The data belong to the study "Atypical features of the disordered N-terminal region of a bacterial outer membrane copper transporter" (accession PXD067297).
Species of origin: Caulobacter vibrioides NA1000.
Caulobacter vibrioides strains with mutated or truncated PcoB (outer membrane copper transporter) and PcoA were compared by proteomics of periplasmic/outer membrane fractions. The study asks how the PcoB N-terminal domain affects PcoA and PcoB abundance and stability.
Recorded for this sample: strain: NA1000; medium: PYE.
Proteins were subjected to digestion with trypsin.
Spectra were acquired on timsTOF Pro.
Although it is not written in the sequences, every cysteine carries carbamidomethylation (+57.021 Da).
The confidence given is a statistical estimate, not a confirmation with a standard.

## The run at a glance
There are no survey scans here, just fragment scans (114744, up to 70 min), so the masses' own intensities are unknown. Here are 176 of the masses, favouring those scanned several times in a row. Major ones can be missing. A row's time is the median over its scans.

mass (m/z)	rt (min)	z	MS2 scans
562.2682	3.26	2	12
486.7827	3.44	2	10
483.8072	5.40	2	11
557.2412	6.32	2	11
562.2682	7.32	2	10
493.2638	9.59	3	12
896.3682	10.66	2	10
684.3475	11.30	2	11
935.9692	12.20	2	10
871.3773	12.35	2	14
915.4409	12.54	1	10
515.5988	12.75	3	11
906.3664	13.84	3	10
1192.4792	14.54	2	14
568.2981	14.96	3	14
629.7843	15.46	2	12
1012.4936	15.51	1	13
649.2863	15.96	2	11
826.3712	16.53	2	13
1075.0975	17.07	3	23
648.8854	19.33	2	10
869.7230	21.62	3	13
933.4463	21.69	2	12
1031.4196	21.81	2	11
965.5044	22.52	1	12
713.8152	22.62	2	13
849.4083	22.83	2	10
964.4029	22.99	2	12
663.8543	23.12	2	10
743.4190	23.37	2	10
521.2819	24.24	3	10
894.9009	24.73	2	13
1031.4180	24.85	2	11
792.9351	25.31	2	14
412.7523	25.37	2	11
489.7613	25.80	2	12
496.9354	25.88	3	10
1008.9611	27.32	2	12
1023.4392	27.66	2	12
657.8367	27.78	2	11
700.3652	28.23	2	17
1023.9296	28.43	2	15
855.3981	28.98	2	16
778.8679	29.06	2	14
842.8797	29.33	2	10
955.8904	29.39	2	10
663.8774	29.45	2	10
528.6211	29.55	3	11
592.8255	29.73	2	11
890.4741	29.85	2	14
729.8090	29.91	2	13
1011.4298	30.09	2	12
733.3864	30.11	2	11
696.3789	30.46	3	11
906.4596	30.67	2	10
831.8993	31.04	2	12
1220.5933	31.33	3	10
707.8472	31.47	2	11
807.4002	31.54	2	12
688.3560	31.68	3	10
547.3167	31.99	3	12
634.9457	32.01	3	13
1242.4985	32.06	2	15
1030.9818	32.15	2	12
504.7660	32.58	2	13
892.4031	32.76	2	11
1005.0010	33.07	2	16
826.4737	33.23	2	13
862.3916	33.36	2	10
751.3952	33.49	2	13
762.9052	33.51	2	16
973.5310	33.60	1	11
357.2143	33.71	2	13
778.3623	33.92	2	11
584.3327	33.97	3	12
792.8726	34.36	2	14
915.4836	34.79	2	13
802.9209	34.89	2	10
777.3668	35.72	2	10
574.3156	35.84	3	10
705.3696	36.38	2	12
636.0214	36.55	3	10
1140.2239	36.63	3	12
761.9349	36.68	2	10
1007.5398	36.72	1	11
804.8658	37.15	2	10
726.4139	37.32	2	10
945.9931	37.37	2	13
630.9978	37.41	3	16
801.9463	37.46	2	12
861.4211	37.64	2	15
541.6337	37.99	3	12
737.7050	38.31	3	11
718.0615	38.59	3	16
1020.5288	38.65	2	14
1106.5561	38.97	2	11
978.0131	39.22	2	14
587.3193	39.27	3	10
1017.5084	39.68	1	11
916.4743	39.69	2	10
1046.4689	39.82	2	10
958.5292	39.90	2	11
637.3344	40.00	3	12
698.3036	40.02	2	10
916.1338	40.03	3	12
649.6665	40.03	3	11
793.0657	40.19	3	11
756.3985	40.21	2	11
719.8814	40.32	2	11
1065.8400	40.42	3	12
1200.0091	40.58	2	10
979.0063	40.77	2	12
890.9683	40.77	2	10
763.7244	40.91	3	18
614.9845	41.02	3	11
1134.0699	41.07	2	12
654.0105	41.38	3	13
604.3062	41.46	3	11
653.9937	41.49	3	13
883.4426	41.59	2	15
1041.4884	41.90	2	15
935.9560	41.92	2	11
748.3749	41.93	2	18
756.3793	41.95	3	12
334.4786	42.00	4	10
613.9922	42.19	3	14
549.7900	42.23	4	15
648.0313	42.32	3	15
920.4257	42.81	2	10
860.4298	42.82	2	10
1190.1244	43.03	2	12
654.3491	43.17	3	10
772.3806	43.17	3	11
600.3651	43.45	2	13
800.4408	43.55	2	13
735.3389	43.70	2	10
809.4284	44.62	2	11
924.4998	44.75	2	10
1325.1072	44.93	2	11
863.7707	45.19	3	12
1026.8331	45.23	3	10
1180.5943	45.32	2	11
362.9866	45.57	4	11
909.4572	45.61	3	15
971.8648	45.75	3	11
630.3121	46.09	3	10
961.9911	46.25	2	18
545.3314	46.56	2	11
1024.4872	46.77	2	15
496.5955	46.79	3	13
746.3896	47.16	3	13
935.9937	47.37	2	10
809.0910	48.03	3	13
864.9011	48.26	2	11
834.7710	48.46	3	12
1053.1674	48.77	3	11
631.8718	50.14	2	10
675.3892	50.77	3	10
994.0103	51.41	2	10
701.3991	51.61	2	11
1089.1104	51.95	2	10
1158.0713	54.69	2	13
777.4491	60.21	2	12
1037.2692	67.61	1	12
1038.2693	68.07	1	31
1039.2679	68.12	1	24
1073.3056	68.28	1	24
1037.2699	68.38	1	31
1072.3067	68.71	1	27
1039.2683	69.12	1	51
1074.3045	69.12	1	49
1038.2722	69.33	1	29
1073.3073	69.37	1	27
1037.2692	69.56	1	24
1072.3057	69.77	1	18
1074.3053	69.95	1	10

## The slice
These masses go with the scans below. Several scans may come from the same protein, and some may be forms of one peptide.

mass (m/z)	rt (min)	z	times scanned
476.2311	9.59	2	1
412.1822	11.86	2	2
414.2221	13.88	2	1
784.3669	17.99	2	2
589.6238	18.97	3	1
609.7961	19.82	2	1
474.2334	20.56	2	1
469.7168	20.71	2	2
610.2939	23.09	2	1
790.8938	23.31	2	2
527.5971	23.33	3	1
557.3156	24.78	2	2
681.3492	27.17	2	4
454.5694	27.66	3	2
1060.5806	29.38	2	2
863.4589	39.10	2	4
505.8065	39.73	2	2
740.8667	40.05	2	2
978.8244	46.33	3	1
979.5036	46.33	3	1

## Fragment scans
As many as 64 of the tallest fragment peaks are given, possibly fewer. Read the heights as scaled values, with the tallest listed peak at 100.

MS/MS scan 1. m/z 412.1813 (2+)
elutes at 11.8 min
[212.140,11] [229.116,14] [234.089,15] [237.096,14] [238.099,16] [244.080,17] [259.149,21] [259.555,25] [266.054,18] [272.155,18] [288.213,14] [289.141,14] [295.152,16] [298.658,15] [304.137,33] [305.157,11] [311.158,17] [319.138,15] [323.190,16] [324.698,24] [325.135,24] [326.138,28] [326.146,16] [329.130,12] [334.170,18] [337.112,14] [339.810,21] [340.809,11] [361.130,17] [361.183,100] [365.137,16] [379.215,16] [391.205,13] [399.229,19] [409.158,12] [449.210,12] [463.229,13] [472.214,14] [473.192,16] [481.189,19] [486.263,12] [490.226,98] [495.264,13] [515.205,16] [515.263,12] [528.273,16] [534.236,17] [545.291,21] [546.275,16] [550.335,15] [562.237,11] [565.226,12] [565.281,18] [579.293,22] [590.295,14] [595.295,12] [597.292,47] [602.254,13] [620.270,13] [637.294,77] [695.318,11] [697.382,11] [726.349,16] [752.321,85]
Fragment ions: {"361.183": "y3", "472.214": "y4-H2O", "473.192": "y4-NH3", "490.226": "y4", "620.270": "y5-NH3", "637.294": "y5", "752.321": "y6"}
What it could be:
* ADFEGER 0.95
Protein: Lysozyme (spmX, A0A0H3C9Y4)

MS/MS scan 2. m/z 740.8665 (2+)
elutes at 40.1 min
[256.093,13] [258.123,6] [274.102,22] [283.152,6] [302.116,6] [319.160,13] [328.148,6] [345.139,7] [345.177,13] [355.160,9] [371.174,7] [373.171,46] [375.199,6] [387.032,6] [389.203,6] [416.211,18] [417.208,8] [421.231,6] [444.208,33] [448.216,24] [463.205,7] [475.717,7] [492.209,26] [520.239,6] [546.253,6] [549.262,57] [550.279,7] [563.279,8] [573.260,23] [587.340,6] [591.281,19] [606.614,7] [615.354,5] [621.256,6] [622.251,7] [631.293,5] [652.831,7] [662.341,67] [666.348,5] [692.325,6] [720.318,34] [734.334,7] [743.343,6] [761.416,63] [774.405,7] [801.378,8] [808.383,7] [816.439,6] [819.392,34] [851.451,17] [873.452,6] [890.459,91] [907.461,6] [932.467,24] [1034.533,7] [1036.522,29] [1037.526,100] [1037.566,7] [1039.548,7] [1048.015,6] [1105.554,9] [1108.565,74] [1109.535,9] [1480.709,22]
Fragment ions: {"256.093": "b3-H2O", "274.102": "b3", "345.177": "a4", "355.160": "b4-H2O", "373.171": "b4", "416.211": "a5", "444.208": "b5", "448.216": "y4", "549.262": "y5", "563.279": "a6", "573.260": "b6-H2O", "591.281": "b6", "652.831": "y12-H2O++", "662.341": "y6", "692.325": "a7", "720.318": "b7", "761.416": "y7", "801.378": "b8-H2O", "819.392": "b8", "890.459": "y8", "932.467": "b9", "1037.526": "y9", "1108.565": "y10"}
What it could be:
* ASDVAFEVLTESGR 0.99
Protein: Conserved hypothetical cytosolic protein (CCNA_01045, A0A0H3C5C5)

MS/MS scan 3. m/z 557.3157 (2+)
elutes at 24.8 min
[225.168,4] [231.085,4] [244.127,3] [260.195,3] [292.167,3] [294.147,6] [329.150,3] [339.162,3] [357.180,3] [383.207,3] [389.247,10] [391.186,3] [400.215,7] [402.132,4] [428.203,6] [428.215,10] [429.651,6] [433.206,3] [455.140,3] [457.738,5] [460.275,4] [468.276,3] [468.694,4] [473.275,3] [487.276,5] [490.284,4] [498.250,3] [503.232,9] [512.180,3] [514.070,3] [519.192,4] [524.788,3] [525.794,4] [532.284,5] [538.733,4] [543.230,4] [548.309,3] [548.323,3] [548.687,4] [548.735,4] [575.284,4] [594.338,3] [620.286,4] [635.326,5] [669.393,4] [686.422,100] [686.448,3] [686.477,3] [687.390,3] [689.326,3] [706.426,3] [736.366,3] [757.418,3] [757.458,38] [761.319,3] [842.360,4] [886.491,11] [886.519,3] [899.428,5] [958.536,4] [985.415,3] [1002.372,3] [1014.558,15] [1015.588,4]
Fragment ions: {"357.180": "b4", "389.247": "y3", "428.215": "b5", "473.275": "y4-NH3", "548.309": "precursor-H2O++", "669.393": "y6-NH3", "686.422": "y6", "757.458": "y7", "886.491": "y8", "1014.558": "y10"}
What it could be:
* VGAEAPVTTLR 0.99
Protein: SbsA Ig-like domain-containing protein (CCNA_01080, A0A0H3C5H9)

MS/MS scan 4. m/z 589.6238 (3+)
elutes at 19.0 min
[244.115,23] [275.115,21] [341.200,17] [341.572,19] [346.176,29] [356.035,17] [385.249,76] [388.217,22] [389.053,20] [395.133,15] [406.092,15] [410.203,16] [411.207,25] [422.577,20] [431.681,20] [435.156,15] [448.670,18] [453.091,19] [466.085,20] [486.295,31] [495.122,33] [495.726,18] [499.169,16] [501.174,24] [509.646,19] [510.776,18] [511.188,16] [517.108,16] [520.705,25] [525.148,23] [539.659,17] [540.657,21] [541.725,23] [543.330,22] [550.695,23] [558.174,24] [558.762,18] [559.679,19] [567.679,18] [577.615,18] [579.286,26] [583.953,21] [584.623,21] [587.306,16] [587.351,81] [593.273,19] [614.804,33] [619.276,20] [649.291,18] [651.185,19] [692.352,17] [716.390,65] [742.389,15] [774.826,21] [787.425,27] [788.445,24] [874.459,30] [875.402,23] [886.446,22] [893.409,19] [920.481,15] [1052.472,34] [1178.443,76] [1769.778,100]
Fragment ions: {"346.176": "b7++", "385.249": "y3", "388.217": "b4", "486.295": "y4", "583.953": "precursor-NH3+++", "587.351": "y5", "716.390": "y6", "787.425": "y7", "874.459": "y8", "875.402": "b9-H2O", "893.409": "b9"}
What it could be:
* SKTAAMTSDSAETTPLR 0.99
Protein: Protoheme IX farnesyltransferase (coxE, A0A0H3CDA3)

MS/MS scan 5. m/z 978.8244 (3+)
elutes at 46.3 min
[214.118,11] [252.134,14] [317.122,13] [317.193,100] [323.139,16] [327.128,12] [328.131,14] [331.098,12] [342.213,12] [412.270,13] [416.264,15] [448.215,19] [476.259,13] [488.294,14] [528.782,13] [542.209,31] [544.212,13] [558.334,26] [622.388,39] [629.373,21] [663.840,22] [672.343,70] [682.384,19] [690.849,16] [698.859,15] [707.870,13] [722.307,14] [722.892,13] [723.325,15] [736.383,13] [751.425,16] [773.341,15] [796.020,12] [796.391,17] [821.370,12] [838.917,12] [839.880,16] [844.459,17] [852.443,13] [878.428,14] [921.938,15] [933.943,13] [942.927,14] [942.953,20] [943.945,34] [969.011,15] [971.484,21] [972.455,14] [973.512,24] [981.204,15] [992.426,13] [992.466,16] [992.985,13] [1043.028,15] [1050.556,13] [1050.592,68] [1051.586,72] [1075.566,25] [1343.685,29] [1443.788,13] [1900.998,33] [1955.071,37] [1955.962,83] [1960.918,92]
Fragment ions: {"214.118": "int(AAA)", "317.193": "y3", "416.264": "y4", "528.782": "y11-H2O++", "542.209": "int(PEEDA)", "558.334": "y6", "622.388": "int(PLNVVV)", "629.373": "y7", "663.840": "y14-NH3++", "672.343": "y14++", "698.859": "y15-H2O++", "707.870": "y15++", "844.459": "y9", "852.443": "b8", "933.943": "y19-H2O++", "942.953": "y19++", "973.512": "y10", "992.466": "y20++", "1050.592": "b10", "1051.586": "b10 iso1", "1343.685": "y14"}
What it could be:
* EEGLPLNVVVPEEDAPTATEQSAAAVAAR 0.90
Protein: Lysozyme (spmX, A0A0H3C9Y4)

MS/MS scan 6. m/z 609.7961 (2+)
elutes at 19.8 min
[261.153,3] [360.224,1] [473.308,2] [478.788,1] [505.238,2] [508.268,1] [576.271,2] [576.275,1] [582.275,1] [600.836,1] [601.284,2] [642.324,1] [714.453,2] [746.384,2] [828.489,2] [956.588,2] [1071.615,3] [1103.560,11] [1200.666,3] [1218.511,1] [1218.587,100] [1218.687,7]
Fragment ions: {"601.284": "precursor-NH3++", "642.324": "b6", "1103.560": "y9", "1218.587": "precursor"}
What it could be:
* DRAEAVWSER 0.60
Protein: Polyketide cyclase-dehydrase/lipid transport protein (CCNA_00493, A0A0H3C5J0), if the peptide is right
Probably co-isolated: FDKNAAVIVNK, charge 2, m/z 609.84; its peaks: y2 261.153, y3 360.224, y4 473.308, b4 505.238, b5 576.275, y7 714.453, b7 746.384, y8 828.489, y9 956.588, y10 1071.615

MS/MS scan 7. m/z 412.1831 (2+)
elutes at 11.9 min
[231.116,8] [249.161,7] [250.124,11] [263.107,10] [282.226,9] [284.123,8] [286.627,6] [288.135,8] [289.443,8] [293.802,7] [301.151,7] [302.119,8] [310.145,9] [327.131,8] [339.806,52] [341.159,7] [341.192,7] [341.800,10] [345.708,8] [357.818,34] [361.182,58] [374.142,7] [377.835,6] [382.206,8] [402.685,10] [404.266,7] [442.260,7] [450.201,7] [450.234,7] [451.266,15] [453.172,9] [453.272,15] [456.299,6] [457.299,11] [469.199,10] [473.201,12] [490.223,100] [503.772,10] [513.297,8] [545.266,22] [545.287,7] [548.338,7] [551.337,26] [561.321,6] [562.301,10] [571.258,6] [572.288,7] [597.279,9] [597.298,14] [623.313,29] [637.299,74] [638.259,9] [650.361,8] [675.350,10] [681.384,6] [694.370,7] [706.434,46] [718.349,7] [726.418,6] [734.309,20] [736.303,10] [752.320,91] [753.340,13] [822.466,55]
Same precursor as scan 1 and at about the same time. The peaks in common include scan 1's y3, y4, y5 and y6.
Fragment ions: {"310.145": "y5-H2O++", "361.182": "y3", "473.201": "y4-NH3", "490.223": "y4", "637.299": "y5", "734.309": "y6-H2O", "752.320": "y6"}
What it could be:
* ADFEGER 0.98
Protein: Lysozyme (spmX, A0A0H3C9Y4)

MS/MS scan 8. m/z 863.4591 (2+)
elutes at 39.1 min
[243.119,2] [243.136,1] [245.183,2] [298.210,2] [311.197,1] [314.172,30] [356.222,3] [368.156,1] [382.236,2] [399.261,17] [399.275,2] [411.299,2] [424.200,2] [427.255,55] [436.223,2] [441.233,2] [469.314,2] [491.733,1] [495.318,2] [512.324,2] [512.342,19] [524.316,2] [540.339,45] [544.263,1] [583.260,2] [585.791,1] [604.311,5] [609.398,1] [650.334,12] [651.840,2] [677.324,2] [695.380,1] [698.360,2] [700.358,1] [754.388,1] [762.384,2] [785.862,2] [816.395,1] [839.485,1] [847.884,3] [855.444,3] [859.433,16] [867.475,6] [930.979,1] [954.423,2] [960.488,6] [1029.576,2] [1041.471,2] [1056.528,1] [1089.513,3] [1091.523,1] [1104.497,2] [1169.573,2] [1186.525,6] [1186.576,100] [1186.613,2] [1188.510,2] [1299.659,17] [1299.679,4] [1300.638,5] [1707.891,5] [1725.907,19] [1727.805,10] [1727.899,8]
Fragment ions: {"243.136": "b2", "314.172": "b3", "399.261": "a4", "427.255": "b4", "436.223": "y4", "441.233": "int(LPET)", "512.342": "a5", "540.339": "b5", "604.311": "y6", "650.334": "y13++", "698.360": "y14-NH3++", "762.384": "y8", "839.485": "a8", "859.433": "y9", "867.475": "b8", "960.488": "y10", "1089.513": "y11", "1186.576": "y12", "1299.659": "y13", "1725.907": "precursor"}
What it could be:
* LEAILPETPSAPASMAK 0.99
Protein: Lysozyme (spmX, A0A0H3C9Y4)

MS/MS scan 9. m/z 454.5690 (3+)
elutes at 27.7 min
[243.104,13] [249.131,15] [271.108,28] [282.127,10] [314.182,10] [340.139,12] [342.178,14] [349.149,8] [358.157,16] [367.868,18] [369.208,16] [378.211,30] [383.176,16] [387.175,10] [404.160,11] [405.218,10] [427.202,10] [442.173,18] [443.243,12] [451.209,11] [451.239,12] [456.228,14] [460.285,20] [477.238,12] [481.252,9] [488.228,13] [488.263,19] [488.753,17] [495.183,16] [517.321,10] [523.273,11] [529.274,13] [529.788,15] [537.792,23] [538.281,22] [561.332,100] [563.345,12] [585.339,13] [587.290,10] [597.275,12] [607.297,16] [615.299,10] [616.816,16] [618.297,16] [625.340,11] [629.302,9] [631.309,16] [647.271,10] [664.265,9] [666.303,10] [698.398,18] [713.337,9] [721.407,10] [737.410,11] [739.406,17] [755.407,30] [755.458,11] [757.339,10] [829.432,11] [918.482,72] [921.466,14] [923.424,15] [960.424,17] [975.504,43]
Fragment ions: {"369.208": "y7-H2O++", "378.211": "y7++", "460.285": "y4", "488.263": "y9++", "529.274": "y10-NH3++", "537.792": "y10++", "561.332": "y5", "607.297": "b5", "698.398": "y6", "737.410": "y7-H2O", "755.407": "y7", "918.482": "y8", "975.504": "y9"}
What it could be:
* WTVGYGHTLTAR 0.99
Protein: Lysozyme (spmX, A0A0H3C9Y4)

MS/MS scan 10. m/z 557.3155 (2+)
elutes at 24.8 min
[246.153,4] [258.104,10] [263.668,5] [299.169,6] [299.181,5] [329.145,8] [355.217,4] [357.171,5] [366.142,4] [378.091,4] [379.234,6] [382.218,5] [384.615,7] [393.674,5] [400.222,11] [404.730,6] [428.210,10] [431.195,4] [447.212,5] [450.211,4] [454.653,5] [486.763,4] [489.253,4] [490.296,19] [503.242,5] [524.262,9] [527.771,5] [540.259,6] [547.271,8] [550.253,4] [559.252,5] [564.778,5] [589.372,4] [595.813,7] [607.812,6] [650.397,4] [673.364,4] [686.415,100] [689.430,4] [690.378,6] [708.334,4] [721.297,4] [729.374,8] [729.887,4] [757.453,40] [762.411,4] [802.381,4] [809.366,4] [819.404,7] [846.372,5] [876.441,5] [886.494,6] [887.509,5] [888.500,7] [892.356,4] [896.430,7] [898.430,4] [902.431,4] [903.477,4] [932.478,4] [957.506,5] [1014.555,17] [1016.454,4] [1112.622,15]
Same precursor as scan 3 and at about the same time. The peaks in common include scan 3's b4, b5, y6, y7, y8 and y10.
Fragment ions: {"329.145": "int(GAEA)", "357.171": "b4", "379.234": "y7++", "428.210": "b5", "490.296": "y4", "589.372": "y5", "686.415": "y6", "757.453": "y7", "886.494": "y8", "1014.555": "y10"}
What it could be:
* VGAEAPVTTLR 0.99
Protein: SbsA Ig-like domain-containing protein (CCNA_01080, A0A0H3C5H9)

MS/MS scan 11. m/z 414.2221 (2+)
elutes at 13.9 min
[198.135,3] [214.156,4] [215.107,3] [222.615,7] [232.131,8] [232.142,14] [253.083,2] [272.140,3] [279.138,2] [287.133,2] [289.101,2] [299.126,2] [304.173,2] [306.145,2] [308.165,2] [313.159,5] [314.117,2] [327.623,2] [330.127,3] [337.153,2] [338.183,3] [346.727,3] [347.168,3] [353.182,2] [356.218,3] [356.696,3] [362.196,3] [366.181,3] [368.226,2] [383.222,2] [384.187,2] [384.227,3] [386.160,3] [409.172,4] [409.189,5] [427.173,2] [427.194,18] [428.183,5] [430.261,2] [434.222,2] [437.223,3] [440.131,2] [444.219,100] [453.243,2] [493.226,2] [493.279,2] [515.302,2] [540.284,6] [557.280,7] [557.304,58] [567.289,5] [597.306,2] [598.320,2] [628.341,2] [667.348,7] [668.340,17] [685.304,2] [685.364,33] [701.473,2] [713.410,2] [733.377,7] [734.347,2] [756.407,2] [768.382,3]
Fragment ions: {"222.615": "y4++", "232.142": "y2", "347.168": "y3", "384.227": "b4", "427.194": "y4-NH3", "444.219": "y4", "540.284": "y5-NH3", "557.304": "y5", "667.348": "y6-H2O", "668.340": "y6-NH3", "685.364": "y6", "756.407": "y7"}
What it could be:
* AAQLPDGR 0.99
Protein: Lysozyme (spmX, A0A0H3C9Y4)

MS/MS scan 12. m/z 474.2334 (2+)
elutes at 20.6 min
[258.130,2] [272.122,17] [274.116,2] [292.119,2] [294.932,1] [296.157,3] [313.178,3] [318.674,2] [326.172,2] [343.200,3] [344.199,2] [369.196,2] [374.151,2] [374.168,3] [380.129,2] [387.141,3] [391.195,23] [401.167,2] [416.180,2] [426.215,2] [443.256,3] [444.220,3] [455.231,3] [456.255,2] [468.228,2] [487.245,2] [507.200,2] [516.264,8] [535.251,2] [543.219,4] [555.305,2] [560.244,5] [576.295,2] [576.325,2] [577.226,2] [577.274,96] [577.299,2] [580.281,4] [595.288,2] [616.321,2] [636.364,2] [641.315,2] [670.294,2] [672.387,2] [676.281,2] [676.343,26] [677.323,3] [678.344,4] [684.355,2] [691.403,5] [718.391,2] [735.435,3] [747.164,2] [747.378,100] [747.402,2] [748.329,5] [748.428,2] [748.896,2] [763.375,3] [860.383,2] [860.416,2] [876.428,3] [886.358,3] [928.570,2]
Fragment ions: {"272.122": "b3", "374.168": "y3-NH3", "391.195": "y3", "560.244": "y4-NH3", "577.274": "y4", "676.343": "y5", "747.378": "y6", "876.428": "y7"}
What it could be:
* AEAVWSER 0.99
Protein: Polyketide cyclase-dehydrase/lipid transport protein (CCNA_00493, A0A0H3C5J0)

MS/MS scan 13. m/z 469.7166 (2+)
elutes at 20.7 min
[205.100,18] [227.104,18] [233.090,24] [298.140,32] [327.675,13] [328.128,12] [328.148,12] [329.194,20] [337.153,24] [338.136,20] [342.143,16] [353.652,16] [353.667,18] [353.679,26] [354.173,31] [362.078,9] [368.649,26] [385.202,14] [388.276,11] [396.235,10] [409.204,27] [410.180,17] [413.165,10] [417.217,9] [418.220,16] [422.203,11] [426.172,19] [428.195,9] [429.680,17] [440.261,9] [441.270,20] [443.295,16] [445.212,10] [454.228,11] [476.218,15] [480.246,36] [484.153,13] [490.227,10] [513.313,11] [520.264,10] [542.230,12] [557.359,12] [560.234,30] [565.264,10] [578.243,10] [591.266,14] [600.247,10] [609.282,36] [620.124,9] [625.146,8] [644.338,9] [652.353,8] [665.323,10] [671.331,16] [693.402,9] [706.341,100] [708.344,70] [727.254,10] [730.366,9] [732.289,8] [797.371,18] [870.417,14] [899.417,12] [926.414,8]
Fragment ions: {"205.100": "a2", "298.140": "int(PEA)", "328.148": "int(TPE)", "353.679": "y6++", "409.204": "y3", "445.212": "int(PEAF)", "480.246": "y4", "560.234": "int(PEAFD)", "591.266": "y5-H2O", "609.282": "y5", "706.341": "y6"}
What it could be:
* MTPEAFDK 0.95
Protein: Conserved hypothetical cytosolic protein (CCNA_01045, A0A0H3C5C5)

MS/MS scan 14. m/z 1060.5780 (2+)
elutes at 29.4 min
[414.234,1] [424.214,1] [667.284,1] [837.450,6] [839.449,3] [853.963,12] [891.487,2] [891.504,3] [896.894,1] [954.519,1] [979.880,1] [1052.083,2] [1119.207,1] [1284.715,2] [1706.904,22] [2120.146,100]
Fragment ions: -
What it could be: unknown

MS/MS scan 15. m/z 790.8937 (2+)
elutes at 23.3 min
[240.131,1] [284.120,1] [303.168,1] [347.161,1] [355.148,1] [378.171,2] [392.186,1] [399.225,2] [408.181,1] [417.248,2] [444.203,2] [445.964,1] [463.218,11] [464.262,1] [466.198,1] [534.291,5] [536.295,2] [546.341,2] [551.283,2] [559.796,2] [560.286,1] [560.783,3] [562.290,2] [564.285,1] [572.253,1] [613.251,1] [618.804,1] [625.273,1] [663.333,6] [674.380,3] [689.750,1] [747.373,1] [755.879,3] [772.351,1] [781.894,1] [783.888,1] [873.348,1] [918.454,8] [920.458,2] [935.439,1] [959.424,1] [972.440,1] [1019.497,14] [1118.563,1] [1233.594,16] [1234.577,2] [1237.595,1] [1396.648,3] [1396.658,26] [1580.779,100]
Fragment ions: {"417.248": "y5", "463.218": "b4", "534.291": "a5", "551.283": "y11-NH3++", "559.796": "y11++", "562.290": "b5", "663.333": "b6", "674.380": "y7", "781.894": "precursor-H2O++", "918.454": "y9", "1019.497": "y10", "1118.563": "y11", "1233.594": "y12", "1396.658": "y13", "1580.779": "precursor"}
What it could be:
* ALYDVTEDEKAAGAK 0.99
Protein: Protoheme IX farnesyltransferase (coxE, A0A0H3CDA3)

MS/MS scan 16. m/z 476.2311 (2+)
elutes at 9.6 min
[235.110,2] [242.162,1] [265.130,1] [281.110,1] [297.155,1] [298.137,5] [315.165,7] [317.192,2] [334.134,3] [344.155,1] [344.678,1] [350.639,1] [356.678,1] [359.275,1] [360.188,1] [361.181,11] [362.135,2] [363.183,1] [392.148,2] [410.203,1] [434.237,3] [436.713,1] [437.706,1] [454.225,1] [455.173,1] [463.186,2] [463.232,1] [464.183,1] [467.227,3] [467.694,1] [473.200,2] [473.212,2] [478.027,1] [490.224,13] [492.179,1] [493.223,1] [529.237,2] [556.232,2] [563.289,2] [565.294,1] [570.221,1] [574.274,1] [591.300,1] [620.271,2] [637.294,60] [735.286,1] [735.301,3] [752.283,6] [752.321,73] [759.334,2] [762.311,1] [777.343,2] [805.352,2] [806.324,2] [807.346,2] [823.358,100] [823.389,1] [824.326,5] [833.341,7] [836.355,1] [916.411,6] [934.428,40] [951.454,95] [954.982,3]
Compared with scan 7, this peptide measures about 128.10 Da heavier. Shared peaks include that scan's y3, y4, y5 and y6.
Fragment ions: {"297.155": "b3-H2O", "298.137": "b3-NH3", "315.165": "b3", "344.155": "y3-NH3", "361.181": "y3", "392.148": "int(DFE)", "467.227": "precursor-H2O++", "473.200": "y4-NH3", "490.224": "y4", "620.271": "y5-NH3", "637.294": "y5", "735.301": "y6-NH3", "752.321": "y6", "759.334": "b7-H2O", "777.343": "b7", "805.352": "y7-H2O", "806.324": "y7-NH3", "823.358": "y7", "951.454": "precursor"}
What it could be:
* KADFEGER 0.99
Protein: Lysozyme (spmX, A0A0H3C9Y4)

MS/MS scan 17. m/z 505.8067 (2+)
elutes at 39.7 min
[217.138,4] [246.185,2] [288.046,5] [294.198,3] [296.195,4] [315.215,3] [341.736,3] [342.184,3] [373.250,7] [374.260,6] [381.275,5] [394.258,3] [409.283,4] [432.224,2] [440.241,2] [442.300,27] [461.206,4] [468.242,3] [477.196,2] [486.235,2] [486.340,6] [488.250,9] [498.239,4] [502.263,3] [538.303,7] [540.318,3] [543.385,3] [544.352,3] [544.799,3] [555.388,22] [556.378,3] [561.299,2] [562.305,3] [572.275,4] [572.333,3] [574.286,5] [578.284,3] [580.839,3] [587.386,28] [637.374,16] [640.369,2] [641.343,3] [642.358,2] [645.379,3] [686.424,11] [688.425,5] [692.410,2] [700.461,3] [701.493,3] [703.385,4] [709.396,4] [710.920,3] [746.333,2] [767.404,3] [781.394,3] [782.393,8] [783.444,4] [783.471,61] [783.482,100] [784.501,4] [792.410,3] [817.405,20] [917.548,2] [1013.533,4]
Fragment ions: {"246.185": "y2", "296.195": "int(PVV)", "342.184": "int(PML)", "409.283": "int(LPVV)", "442.300": "y4", "555.388": "y5", "637.374": "int(PMLPVV)", "686.424": "y6", "783.482": "y7"}
What it could be:
* AGVPMLPVVK 0.99
Protein: Protoheme IX farnesyltransferase (coxE, A0A0H3CDA3)

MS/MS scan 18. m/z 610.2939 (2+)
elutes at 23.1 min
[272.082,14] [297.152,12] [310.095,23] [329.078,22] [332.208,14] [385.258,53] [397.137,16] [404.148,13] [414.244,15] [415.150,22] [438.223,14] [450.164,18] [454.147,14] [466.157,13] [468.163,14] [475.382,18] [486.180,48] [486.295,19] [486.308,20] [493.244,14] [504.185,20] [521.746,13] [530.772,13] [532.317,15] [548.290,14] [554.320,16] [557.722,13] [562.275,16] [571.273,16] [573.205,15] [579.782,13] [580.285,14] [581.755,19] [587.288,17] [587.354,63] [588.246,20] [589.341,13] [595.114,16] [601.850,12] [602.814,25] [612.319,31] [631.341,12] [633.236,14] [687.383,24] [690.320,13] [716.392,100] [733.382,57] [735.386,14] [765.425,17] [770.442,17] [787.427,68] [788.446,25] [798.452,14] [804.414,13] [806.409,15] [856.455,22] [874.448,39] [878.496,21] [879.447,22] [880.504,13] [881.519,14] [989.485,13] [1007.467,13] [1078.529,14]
Compared with scan 4, the neutral mass is about 547.28 Da lighter. The peaks in common include that scan's y3, y5, y6, y7 and y8.
Fragment ions: {"385.258": "y3", "415.150": "b4-H2O", "486.180": "b5-H2O", "486.308": "y4", "504.185": "b5", "587.354": "y5", "633.236": "b6", "716.392": "y6", "787.427": "y7", "856.455": "y8-H2O", "874.448": "y8", "989.485": "y9"}
What it could be:
* (ac)-TSDSAETTPLR 0.99
Protein: Protoheme IX farnesyltransferase (coxE, A0A0H3CDA3)

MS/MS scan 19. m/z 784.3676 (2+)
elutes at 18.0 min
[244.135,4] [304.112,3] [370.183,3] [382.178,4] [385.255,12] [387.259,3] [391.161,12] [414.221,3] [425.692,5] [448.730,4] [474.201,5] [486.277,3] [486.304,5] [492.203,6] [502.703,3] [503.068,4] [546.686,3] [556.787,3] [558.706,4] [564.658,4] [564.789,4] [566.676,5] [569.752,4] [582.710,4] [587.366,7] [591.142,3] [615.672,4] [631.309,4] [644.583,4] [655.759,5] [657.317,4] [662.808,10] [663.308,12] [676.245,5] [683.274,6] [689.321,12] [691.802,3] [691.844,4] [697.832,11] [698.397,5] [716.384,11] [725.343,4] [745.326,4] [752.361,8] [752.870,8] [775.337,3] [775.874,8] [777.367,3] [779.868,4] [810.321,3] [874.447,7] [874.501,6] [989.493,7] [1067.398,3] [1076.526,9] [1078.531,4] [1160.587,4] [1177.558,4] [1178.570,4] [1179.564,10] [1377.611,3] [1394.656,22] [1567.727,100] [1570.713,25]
Relative to scan 4, the neutral mass is about 199.13 Da lighter. The peaks in common include scan 4's y3, y4, y6 and y8.
Fragment ions: {"304.112": "int(TSD)", "385.255": "y3", "391.161": "b4", "474.201": "b5-H2O", "486.304": "y4", "492.203": "b5", "662.808": "y12++", "663.308": "y12++ iso1", "676.245": "b7-H2O", "689.321": "y13-H2O++", "698.397": "y6-H2O", "716.384": "y6", "725.343": "y14-NH3++", "752.361": "precursor-CH4SO++", "874.447": "y8", "989.493": "y9", "1076.526": "y10", "1177.558": "y11", "1178.570": "y11 iso1", "1377.611": "y13-H2O", "1567.727": "precursor"}
What it could be:
* TAAM(ox)TSDSAETTPLR 0.99
Protein: Protoheme IX farnesyltransferase (coxE, A0A0H3CDA3)

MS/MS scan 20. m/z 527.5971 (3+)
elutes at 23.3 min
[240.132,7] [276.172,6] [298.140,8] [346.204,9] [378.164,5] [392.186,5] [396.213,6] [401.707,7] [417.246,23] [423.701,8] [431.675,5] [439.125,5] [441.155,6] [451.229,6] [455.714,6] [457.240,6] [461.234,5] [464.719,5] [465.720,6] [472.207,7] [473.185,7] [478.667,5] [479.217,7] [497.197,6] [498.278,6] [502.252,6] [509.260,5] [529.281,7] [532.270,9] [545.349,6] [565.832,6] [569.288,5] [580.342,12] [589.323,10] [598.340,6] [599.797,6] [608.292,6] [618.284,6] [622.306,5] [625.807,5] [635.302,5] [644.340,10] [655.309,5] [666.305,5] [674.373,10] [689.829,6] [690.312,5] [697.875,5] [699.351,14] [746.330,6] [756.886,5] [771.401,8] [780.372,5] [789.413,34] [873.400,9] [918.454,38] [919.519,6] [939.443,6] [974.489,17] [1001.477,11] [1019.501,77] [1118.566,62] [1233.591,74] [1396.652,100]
Same neutral mass as scan 15, at another charge and at about the same time. Recurring here: scan 15's y5, y7, y9, y10, y11, y12 and y13.
Fragment ions: {"346.204": "y4", "378.164": "int(YDV)", "417.246": "y5", "545.349": "y6", "608.292": "y12-H2O++", "618.284": "b11++", "674.373": "y7", "689.829": "y13-H2O++", "690.312": "y13-NH3++", "771.401": "y8-H2O", "789.413": "y8", "918.454": "y9", "1001.477": "y10-H2O", "1019.501": "y10", "1118.566": "y11", "1233.591": "y12", "1396.652": "y13"}
What it could be:
* ALYDVTEDEKAAGAK 0.99
Protein: Protoheme IX farnesyltransferase (coxE, A0A0H3CDA3)

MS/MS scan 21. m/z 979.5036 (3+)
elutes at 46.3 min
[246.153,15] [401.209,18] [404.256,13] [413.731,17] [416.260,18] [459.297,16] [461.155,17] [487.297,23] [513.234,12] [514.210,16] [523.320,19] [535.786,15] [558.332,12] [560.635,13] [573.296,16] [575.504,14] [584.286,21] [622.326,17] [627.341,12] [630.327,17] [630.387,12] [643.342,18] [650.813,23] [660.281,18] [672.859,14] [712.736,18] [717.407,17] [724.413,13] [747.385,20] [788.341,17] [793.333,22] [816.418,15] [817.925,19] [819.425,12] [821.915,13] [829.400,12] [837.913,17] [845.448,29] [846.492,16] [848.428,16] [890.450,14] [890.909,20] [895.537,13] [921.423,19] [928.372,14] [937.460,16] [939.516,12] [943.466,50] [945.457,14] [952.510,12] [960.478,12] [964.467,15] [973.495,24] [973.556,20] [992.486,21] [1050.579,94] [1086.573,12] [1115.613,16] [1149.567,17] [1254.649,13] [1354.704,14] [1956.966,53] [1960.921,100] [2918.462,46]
Fragment ions: {"246.153": "y2", "413.731": "y9-H2O++", "416.260": "y4", "487.297": "y5", "558.332": "y6", "573.296": "y12++", "973.495": "y10", "992.486": "y20++", "1050.579": "b10"}
What it could be:
* EEGLPLNVVVPEEDAPTATEQSAAAVAAR with an M+2 precursor 0.60
Protein: Lysozyme (spmX, A0A0H3C9Y4), if the peptide is right

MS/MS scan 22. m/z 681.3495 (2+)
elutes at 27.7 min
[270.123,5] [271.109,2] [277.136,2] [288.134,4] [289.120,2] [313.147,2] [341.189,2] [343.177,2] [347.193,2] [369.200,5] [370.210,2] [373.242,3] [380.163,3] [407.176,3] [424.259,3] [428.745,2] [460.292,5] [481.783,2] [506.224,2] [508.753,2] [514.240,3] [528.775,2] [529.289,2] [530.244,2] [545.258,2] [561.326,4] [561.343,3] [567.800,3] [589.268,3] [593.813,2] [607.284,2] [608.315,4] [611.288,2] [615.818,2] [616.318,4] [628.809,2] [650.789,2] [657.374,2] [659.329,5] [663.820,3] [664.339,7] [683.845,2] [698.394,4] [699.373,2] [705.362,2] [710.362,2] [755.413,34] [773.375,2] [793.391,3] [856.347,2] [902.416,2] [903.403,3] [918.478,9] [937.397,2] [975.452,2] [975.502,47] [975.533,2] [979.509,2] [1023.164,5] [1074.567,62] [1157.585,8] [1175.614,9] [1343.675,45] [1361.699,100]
Same neutral mass as scan 9, at another charge and at about the same time. The peaks in common include scan 9's b5, y4, y6, y7, y8 and y9.
Fragment ions: {"270.123": "b2-H2O", "288.134": "b2", "341.189": "y6-NH3++", "460.292": "y4", "607.284": "b5", "698.394": "y6", "755.413": "y7", "902.416": "b8", "918.478": "y8", "975.502": "y9", "1074.567": "y10", "1175.614": "y11", "1361.699": "precursor"}
What it could be:
* WTVGYGHTLTAR 0.99
Protein: Lysozyme (spmX, A0A0H3C9Y4)

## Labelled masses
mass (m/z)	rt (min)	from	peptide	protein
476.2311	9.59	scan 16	KADFEGER	spmX
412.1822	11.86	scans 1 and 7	ADFEGER	spmX
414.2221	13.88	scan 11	AAQLPDGR	spmX
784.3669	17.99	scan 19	TAAM(ox)TSDSAETTPLR	coxE
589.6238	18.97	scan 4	SKTAAMTSDSAETTPLR	coxE
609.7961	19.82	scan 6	DRAEAVWSER (uncertain)	Polyketide cyclase-dehydrase/lipid transport protein (A0A0H3C5J0), if the peptide is right
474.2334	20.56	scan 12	AEAVWSER	Polyketide cyclase-dehydrase/lipid transport protein (A0A0H3C5J0)
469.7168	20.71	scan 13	MTPEAFDK	Conserved hypothetical cytosolic protein (A0A0H3C5C5)
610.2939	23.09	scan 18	(ac)-TSDSAETTPLR	coxE
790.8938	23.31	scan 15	ALYDVTEDEKAAGAK	coxE
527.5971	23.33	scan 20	ALYDVTEDEKAAGAK	coxE
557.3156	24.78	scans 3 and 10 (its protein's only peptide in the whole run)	VGAEAPVTTLR	SbsA Ig-like domain-containing protein (A0A0H3C5H9) (rests on one peptide)
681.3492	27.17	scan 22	WTVGYGHTLTAR	spmX
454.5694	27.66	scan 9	WTVGYGHTLTAR	spmX
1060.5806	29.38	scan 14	unknown	-
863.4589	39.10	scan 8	LEAILPETPSAPASMAK	spmX
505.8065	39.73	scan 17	AGVPMLPVVK	coxE
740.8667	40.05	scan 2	ASDVAFEVLTESGR	Conserved hypothetical cytosolic protein (A0A0H3C5C5)
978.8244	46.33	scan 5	EEGLPLNVVVPEEDAPTATEQSAAAVAAR	spmX
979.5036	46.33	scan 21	EEGLPLNVVVPEEDAPTATEQSAAAVAAR with an M+2 precursor (uncertain)	spmX, if the peptide is right

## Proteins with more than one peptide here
- Scans 1, 5, 7, 8, 9, 11, 16 and 22: 6 peptides of Lysozyme (spmX, A0A0H3C9Y4). These scans cover residues 25-44, 123-130 and 197-242 of its 431 residues. Scan 21 may belong here too.
- Scans 2 and 13: 2 peptides of Conserved hypothetical cytosolic protein (CCNA_01045, A0A0H3C5C5). These scans cover residues 1-8 and 49-62 of its 114 residues.
- Scans 4, 15, 17, 18, 19 and 20: 5 peptides of Protoheme IX farnesyltransferase (coxE, A0A0H3CDA3). These scans cover residues 2-18, 213-222 and 290-304 of its 339 residues.